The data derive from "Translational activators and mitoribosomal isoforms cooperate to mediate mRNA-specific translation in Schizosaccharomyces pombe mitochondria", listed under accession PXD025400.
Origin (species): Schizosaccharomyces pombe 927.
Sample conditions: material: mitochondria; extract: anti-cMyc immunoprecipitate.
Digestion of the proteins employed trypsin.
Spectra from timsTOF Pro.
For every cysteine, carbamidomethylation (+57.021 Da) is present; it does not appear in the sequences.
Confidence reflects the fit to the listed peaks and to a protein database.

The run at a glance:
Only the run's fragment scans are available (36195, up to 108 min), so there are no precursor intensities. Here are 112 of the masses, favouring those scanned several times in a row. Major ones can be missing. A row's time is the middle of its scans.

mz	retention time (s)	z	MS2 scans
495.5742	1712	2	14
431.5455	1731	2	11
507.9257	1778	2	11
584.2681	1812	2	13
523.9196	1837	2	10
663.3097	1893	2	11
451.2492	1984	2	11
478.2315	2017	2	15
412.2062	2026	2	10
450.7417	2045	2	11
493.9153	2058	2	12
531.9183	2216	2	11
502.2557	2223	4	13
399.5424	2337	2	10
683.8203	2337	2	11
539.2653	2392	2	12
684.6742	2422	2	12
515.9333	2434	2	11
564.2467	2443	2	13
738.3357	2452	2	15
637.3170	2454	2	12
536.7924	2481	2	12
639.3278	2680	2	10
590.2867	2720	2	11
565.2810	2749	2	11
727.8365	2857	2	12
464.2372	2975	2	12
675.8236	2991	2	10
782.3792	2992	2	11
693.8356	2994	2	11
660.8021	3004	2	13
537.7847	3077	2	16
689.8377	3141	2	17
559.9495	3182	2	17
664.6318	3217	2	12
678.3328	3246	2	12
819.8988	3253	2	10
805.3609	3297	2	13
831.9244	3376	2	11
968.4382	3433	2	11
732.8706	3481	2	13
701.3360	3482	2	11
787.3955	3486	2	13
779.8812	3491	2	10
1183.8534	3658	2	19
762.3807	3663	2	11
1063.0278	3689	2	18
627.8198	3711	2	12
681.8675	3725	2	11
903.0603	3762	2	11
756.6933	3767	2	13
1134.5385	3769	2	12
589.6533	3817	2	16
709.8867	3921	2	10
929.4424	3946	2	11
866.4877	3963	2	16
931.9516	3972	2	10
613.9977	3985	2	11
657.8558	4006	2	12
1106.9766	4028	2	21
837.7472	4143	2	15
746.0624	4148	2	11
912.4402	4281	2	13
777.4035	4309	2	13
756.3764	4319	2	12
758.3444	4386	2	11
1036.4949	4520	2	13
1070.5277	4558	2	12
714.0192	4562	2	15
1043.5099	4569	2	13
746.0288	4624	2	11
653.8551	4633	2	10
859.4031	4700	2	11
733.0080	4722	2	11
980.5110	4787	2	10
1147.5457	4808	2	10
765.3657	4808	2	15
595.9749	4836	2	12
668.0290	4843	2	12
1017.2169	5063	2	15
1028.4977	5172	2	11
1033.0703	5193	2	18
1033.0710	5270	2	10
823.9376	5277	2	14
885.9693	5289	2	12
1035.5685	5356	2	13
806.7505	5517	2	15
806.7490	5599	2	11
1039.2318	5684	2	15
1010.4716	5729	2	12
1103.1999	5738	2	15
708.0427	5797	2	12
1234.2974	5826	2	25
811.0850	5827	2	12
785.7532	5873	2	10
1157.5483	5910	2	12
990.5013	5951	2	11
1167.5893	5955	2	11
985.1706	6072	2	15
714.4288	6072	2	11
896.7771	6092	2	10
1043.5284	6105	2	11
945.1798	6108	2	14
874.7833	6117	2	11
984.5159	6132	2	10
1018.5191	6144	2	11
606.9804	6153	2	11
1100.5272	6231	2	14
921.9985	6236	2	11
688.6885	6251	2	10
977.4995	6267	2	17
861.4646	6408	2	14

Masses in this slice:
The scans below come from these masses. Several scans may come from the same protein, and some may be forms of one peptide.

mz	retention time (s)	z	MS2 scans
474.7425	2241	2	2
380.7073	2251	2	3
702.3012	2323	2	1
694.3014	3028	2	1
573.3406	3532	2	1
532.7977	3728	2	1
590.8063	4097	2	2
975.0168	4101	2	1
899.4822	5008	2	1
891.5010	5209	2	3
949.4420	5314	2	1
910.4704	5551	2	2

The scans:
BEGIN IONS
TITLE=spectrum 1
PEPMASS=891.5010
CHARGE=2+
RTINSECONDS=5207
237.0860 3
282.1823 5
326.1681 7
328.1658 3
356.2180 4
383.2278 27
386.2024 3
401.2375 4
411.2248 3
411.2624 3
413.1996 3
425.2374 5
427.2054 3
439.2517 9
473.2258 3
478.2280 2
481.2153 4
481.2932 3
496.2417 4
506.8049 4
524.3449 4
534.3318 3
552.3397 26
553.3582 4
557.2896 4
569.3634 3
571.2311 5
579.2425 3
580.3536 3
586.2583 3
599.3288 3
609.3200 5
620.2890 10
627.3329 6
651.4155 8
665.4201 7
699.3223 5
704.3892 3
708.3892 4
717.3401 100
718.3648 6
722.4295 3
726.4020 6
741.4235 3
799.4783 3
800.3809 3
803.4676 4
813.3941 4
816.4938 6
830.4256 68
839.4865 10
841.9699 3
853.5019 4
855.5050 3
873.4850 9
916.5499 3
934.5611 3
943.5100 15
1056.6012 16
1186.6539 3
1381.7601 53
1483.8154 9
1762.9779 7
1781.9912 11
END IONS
Suggested sequence: VLSTPVELILPSEQEK (prob. 85%) or other (prob. 15%)
From: 3-keto-steroid reductase erg27 (erg27, O74732)
Fragment assignments: 282.1823 (b3-H2O); 356.2180 (int(ELI)); 383.2278 (b4-H2O); 386.2024 (y3-H2O); 401.2375 (b4); 411.2624 (int(ILPS)); 439.2517 (int(PVEL)); 552.3397 (int(PVELI)); 620.2890 (y5); 665.4201 (int(PVELIL)); 699.3223 (y6-H2O); 708.3892 (b7-H2O); 717.3401 (y6); 726.4020 (b7); 813.3941 (y7-NH3); 830.4256 (y7); 839.4865 (b8); 841.9699 (y15²⁺); 934.5611 (b9-H2O); 943.5100 (y8); 1056.6012 (y9); 1381.7601 (y12); 1781.9912 (precursor)

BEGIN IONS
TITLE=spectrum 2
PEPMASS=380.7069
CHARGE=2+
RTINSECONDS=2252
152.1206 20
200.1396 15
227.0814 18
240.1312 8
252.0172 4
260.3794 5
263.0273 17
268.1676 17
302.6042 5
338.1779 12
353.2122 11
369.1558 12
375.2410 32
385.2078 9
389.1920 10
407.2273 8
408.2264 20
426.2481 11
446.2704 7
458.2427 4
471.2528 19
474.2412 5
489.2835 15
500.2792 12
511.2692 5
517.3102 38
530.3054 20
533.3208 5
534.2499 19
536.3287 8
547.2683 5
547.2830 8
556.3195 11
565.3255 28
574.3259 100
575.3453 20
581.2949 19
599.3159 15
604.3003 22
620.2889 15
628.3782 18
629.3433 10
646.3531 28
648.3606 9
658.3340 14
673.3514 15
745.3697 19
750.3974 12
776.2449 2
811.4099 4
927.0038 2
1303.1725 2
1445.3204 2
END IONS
Suggested sequence: WGAAVTR (prob. 98%)
From: 3-keto-steroid reductase erg27 (erg27, O74732)
Fragment assignments: 375.2410 (y3); 446.2704 (y4); 500.2792 (y5-NH3); 517.3102 (y5); 556.3195 (y6-H2O); 574.3259 (y6)

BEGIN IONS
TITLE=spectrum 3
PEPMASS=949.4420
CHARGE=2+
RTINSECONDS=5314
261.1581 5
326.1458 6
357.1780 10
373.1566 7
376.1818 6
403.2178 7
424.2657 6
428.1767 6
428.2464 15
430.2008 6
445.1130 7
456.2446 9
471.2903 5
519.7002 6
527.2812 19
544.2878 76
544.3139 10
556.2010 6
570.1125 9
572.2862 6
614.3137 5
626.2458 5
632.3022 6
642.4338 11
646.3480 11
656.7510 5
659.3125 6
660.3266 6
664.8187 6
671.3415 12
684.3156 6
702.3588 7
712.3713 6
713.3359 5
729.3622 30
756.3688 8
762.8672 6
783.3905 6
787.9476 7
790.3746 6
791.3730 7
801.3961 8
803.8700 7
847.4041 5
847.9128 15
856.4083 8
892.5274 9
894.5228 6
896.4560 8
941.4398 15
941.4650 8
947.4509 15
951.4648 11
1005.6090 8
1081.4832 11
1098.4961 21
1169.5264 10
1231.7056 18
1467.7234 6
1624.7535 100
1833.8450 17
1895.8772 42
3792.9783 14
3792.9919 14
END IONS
Suggested sequence: WSPTSAVAFEYDPWNK (prob. 99%)
From: DNA-directed RNA polymerase II subunit RPB3 (rpb3, P37382)
Fragment assignments: 261.1581 (y2); 357.1780 (int(PTSA)); 430.2008 (y3-NH3); 456.2446 (int(PTSAV)); 527.2812 (int(PTSAVA)); 544.2878 (y4); 659.3125 (y5); 729.3622 (b7); 803.8700 (y14-H2O²⁺); 847.4041 (y15-H2O²⁺); 856.4083 (y15²⁺); 947.4509 (b9); 1081.4832 (y8-NH3); 1098.4961 (y8); 1169.5264 (y9); 1624.7535 (y14)

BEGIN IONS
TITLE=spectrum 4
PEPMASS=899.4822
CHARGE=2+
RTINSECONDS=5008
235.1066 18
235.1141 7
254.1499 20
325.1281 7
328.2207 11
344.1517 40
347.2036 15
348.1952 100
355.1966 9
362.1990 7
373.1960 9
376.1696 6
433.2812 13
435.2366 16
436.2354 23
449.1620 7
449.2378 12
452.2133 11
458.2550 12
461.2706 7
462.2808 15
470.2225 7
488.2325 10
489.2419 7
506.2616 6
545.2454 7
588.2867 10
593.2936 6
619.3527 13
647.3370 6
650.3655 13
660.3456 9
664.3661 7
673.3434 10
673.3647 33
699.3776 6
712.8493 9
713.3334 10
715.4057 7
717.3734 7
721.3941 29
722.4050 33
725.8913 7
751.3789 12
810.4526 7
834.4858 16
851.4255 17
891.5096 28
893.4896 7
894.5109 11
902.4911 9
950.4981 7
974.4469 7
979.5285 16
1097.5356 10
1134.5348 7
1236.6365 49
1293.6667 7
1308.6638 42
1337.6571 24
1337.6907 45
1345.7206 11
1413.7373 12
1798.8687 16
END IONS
Suggested sequence: YALITGSNSGLGFGIATR (prob. 99%)
From: 3-keto-steroid reductase erg27 (erg27, O74732)
Fragment assignments: 235.1066 (b2); 347.2036 (y3); 348.1952 (b3); 433.2812 (a4); 461.2706 (b4); 619.3527 (b6); 660.3456 (y14-H2O²⁺); 664.3661 (y6); 717.3734 (y15-NH3²⁺); 721.3941 (y7); 725.8913 (y15²⁺); 834.4858 (y8); 891.5096 (y9); 1236.6365 (y13); 1337.6907 (y14)
Likely co-fragmented peptide: GTLTDPIM(ox)VTSLDPYR, 2+, precursor 897.95. Ions: 435.2366 (y3); 851.4255 (y7); 950.4981 (y8); 1097.5356 (y9)

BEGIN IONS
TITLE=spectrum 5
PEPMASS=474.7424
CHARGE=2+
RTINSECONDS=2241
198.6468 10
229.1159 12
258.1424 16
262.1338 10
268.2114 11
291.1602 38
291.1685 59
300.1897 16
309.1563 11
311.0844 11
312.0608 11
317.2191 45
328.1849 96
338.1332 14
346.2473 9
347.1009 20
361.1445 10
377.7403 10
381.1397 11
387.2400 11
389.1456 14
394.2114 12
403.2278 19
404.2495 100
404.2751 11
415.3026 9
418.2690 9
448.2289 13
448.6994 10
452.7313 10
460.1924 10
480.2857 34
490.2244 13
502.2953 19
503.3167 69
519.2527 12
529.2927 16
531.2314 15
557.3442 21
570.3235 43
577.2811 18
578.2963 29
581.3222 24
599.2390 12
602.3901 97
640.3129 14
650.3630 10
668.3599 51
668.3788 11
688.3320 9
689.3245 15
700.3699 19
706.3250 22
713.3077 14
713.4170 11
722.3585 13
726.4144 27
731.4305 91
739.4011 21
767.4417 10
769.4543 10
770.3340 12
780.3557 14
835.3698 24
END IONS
Suggested sequence: GCEVVISGK (prob. 99%)
From: Small ribosomal subunit protein uS3 (rps3, O60128)
Fragment assignments: 258.1424 (int(ISG)); 291.1685 (y3); 300.1897 (int(VIS)); 328.1849 (int(EVV)); 347.1009 (b3); 389.1456 (int(CEV)); 404.2495 (y4); 503.3167 (y5); 602.3901 (y6); 640.3129 (b6-H2O); 713.4170 (y7-H2O); 731.4305 (y7)

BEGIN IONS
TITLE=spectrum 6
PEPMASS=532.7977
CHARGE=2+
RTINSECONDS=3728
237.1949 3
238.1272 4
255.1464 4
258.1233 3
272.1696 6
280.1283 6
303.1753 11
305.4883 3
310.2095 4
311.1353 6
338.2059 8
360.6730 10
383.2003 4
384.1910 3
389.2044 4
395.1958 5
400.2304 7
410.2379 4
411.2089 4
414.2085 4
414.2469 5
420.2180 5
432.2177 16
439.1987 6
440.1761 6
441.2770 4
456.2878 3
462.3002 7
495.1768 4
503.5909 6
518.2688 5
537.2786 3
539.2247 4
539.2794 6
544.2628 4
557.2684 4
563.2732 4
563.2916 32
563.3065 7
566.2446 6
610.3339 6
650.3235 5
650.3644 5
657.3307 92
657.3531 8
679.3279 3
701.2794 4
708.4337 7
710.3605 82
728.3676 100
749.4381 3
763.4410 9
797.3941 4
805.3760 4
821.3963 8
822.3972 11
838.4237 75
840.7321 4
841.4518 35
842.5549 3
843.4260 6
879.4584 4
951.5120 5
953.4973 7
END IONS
Suggested sequence: LLQFYQPR (prob. 99%)
From: 3-keto-steroid reductase erg27 (erg27, O74732)
Fragment assignments: 255.1464 (y2-NH3); 272.1696 (y2); 338.2059 (b3-NH3); 383.2003 (y3-NH3); 400.2304 (y3); 411.2089 (y6-NH3²⁺); 439.1987 (int(QFY)); 563.2916 (y4); 710.3605 (y5); 821.3963 (y6-NH3); 838.4237 (y6); 951.5120 (y7)

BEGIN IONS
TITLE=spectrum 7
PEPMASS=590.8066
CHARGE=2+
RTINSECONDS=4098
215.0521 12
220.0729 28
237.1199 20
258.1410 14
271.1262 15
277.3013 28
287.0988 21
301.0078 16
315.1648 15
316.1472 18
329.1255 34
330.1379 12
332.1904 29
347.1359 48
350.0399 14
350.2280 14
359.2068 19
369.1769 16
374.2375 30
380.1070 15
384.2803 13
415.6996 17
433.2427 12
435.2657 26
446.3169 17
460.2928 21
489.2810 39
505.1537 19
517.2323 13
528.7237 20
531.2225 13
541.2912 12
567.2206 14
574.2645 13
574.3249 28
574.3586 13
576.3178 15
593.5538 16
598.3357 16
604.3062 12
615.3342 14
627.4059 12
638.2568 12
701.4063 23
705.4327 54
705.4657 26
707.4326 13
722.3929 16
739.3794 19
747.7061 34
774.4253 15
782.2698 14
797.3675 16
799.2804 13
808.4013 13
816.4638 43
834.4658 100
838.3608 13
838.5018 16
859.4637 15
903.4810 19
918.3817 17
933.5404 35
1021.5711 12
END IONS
Suggested sequence: CSVELFLNAK (prob. 90%)
From: DNA-directed RNA polymerase II subunit RPB3 (rpb3, P37382)
Fragment assignments: 220.0729 (a2); 315.1648 (y3-NH3); 316.1472 (int(SVE)); 329.1255 (b3-H2O); 332.1904 (y3); 347.1359 (b3); 834.4658 (y7); 933.5404 (y8)

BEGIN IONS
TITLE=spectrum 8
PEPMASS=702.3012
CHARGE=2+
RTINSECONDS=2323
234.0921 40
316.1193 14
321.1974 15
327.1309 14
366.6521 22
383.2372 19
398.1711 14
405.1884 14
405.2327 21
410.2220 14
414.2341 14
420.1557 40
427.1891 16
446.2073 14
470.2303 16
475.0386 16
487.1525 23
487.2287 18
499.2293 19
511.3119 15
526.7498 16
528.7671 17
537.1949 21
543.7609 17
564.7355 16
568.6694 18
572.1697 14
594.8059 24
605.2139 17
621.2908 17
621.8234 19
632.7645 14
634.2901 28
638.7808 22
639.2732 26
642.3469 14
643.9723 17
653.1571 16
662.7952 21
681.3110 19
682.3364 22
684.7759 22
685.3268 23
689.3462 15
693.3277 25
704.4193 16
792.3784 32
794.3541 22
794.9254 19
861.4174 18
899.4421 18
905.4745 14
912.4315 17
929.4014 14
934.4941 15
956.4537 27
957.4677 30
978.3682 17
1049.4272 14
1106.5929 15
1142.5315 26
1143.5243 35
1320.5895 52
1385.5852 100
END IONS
Suggested sequence: CTGEGTM(ox)EIYAR (prob. 90%)
From: DNA-directed RNA polymerase II subunit RPB3 (rpb3, P37382)
Fragment assignments: 234.0921 (a2); 487.1525 (b5-H2O); 899.4421 (y7); 956.4537 (y8); 1142.5315 (y10)

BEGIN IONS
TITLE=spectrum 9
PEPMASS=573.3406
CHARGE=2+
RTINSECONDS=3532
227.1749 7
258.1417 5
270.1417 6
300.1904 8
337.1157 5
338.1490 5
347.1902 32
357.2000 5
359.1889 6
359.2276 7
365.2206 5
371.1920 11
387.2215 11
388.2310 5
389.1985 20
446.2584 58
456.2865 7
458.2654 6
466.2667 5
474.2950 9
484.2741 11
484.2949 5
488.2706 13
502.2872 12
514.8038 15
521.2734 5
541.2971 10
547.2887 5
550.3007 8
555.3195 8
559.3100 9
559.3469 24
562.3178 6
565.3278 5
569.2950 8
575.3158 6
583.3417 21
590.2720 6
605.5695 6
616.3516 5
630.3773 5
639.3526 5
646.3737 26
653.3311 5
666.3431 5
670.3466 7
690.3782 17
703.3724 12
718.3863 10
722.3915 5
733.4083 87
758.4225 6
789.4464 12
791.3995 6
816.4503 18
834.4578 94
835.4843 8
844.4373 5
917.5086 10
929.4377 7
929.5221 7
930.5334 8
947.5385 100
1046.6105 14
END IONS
Suggested sequence: VVLTSSLVAEK (prob. 99%)
From: 3-keto-steroid reductase erg27 (erg27, O74732)
Fragment assignments: 258.1417 (y2-H2O); 300.1904 (int(SLV)); 347.1902 (y3); 387.2215 (int(SSLV)); 446.2584 (y4); 514.8038 (y10-H2O²⁺); 559.3469 (y5); 646.3737 (y6); 733.4083 (y7); 816.4503 (y8-H2O); 834.4578 (y8); 929.5221 (y9-H2O); 930.5334 (y9-H2O isotope); 947.5385 (y9); 1046.6105 (y10)

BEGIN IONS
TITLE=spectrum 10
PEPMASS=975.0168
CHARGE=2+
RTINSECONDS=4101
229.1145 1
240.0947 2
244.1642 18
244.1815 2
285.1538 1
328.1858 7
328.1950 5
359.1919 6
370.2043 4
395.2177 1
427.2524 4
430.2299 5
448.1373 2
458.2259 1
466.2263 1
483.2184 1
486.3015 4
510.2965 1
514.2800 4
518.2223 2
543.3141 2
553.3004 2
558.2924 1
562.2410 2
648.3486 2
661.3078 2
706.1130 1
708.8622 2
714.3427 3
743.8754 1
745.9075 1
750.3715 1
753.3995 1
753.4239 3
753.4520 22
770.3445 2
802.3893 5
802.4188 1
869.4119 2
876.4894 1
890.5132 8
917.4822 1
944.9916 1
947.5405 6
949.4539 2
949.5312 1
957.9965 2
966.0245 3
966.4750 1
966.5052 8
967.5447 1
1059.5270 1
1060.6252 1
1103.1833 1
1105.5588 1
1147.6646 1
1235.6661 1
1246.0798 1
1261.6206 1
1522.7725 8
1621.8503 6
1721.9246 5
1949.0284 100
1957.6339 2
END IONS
Suggested sequence: DLVVSSNSSLGHPILADPK (prob. 99%)
From: DNA-directed RNA polymerase II subunit RPB3 (rpb3, P37382)
Fragment assignments: 229.1145 (b2); 244.1642 (y2); 328.1858 (b3); 359.1919 (y3); 427.2524 (b4); 430.2299 (y4); 514.2800 (b5); 543.3141 (y5); 753.4520 (y7); 802.3893 (b8); 802.4188 (y16-H2O²⁺); 890.5132 (y8); 947.5405 (y9); 966.0245 (precursor-H2O²⁺); 966.5052 (precursor-NH3²⁺); 1059.5270 (b11); 1060.6252 (y10); 1147.6646 (y11); 1522.7725 (y15); 1621.8503 (y16); 1949.0284 (precursor)

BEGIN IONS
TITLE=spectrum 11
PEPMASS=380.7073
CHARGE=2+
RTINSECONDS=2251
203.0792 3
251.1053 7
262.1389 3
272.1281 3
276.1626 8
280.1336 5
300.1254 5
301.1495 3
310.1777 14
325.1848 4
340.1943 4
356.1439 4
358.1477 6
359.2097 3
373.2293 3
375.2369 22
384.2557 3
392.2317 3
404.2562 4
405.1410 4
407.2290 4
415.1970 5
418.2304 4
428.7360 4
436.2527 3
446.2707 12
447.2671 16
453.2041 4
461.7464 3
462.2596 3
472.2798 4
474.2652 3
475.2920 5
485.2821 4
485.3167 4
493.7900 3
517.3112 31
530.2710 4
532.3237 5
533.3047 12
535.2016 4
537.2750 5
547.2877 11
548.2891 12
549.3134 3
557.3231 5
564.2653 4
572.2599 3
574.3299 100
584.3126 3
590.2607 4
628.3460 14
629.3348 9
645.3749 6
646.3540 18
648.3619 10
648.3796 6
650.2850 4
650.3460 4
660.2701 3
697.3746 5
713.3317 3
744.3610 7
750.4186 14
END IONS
The same precursor as scan 2 and at about the same time. Recurring here: that scan's y3, y4, y5 and y6.
Suggested sequence: WGAAVTR (prob. 99%)
From: 3-keto-steroid reductase erg27 (erg27, O74732)
Fragment assignments: 276.1626 (y2); 375.2369 (y3); 446.2707 (y4); 517.3112 (y5); 574.3299 (y6)

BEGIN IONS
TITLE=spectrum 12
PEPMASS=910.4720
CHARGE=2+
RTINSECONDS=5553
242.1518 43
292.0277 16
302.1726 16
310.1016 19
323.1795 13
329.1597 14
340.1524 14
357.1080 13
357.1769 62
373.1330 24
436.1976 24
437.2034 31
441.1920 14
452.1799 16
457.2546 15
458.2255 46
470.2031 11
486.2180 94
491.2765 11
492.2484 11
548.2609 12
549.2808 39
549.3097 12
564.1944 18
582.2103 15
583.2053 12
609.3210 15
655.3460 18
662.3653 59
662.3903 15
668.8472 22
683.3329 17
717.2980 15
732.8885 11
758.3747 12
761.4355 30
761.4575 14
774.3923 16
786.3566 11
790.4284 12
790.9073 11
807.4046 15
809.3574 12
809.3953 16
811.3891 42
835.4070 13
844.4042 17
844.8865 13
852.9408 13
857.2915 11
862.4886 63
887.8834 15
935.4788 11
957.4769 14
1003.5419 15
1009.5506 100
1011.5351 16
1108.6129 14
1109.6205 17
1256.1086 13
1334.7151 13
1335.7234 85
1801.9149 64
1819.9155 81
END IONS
Suggested sequence: LQDEPEVFTVILTCR (prob. 99%)
From: 3-keto-steroid reductase erg27 (erg27, O74732)
Fragment assignments: 242.1518 (b2); 340.1524 (b3-NH3); 357.1769 (b3); 373.1330 (int(QDE)); 436.1976 (y3); 458.2255 (a4); 486.2180 (b4); 549.2808 (y4); 662.3653 (y5); 761.4355 (y6); 811.3891 (b7); 862.4886 (y7); 1009.5506 (y8); 1108.6129 (y9); 1109.6205 (y9 isotope); 1334.7151 (y11); 1819.9155 (precursor)

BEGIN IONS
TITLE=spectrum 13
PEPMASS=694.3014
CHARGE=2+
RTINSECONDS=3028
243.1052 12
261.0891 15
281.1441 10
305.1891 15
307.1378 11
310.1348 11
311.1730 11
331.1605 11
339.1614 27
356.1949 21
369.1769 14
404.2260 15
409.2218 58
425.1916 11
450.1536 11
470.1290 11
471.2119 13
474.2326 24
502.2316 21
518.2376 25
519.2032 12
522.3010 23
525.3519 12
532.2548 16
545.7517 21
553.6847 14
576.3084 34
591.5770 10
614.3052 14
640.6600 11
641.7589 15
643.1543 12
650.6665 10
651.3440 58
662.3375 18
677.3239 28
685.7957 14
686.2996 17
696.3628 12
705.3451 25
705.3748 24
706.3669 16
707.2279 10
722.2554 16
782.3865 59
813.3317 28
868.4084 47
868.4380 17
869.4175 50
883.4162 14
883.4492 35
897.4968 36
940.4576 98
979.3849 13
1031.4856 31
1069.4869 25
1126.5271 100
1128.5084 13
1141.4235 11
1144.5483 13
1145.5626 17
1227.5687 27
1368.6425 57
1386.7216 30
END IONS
Against scan 8, the neutral mass is about 16.00 Da lighter. Moved by the same mass: scan 8's y7 to 883.4492, y8 to 940.4576, y10 to 1126.5271.
Suggested sequence: CTGEGTMEIYAR (prob. 99%)
From: DNA-directed RNA polymerase II subunit RPB3 (rpb3, P37382)
Fragment assignments: 409.2218 (y3); 522.3010 (y4); 651.3440 (y5); 685.7957 (precursor-NH3²⁺); 686.2996 (precursor-NH3²⁺ isotope); 782.3865 (y6); 883.4492 (y7); 940.4576 (y8); 979.3849 (b9); 1069.4869 (y9); 1126.5271 (y10); 1227.5687 (y11)
Likely co-fragmented peptide: QNLYYEATGTAR, 2+, precursor 693.83. Ions: 356.1949 (b3); 404.2260 (y4); 576.3084 (y6); 1031.4856 (y9)

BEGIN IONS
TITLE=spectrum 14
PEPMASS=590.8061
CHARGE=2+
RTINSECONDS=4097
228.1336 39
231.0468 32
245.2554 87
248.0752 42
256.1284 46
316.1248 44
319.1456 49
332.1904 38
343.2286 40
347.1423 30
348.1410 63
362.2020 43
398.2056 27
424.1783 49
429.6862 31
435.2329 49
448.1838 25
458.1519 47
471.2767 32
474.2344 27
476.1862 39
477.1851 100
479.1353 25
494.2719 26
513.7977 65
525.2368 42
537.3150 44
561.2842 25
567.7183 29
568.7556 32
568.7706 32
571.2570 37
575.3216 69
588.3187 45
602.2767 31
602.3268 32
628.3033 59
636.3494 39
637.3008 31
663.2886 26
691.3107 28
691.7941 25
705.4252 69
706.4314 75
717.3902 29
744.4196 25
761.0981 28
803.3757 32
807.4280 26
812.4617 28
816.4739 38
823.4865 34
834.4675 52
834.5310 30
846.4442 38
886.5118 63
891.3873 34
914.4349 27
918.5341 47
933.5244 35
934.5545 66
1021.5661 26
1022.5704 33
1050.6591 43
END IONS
The same precursor as scan 7 and at about the same time. The peaks in common include scan 7's b3, y3, y7 and y8.
Suggested sequence: CSVELFLNAK (prob. 90%)
From: DNA-directed RNA polymerase II subunit RPB3 (rpb3, P37382)
Fragment assignments: 319.1456 (a3); 332.1904 (y3); 347.1423 (b3); 448.1838 (a4); 476.1862 (b4); 571.2570 (b5-H2O); 575.3216 (y5-NH3); 705.4252 (y6); 816.4739 (y7-H2O); 834.4675 (y7); 933.5244 (y8)

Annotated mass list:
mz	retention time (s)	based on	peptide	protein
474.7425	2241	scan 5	GCEVVISGK	rps3
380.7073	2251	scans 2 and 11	WGAAVTR	erg27
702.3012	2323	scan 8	CTGEGTM(ox)EIYAR	rpb3
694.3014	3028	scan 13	CTGEGTMEIYAR	rpb3
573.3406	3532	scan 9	VVLTSSLVAEK	erg27
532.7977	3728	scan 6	LLQFYQPR	erg27
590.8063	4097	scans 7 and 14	CSVELFLNAK	rpb3
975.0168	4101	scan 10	DLVVSSNSSLGHPILADPK	rpb3
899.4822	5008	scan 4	YALITGSNSGLGFGIATR	erg27
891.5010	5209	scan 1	VLSTPVELILPSEQEK	erg27
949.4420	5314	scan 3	WSPTSAVAFEYDPWNK	rpb3
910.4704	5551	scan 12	LQDEPEVFTVILTCR	erg27

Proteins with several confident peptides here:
- Scans 1, 2, 4, 6, 9, 11 and 12: 6 peptides of 3-keto-steroid reductase erg27 (erg27, O74732). These scans cover residues 6-46, 176-186, 293-299 and 305-320 of its 338 residues.
- Scans 3, 7, 8, 10, 13 and 14: 4 peptides of DNA-directed RNA polymerase II subunit RPB3 (rpb3, P37382). These scans cover residues 99-139 and 171-186 of its 297 residues.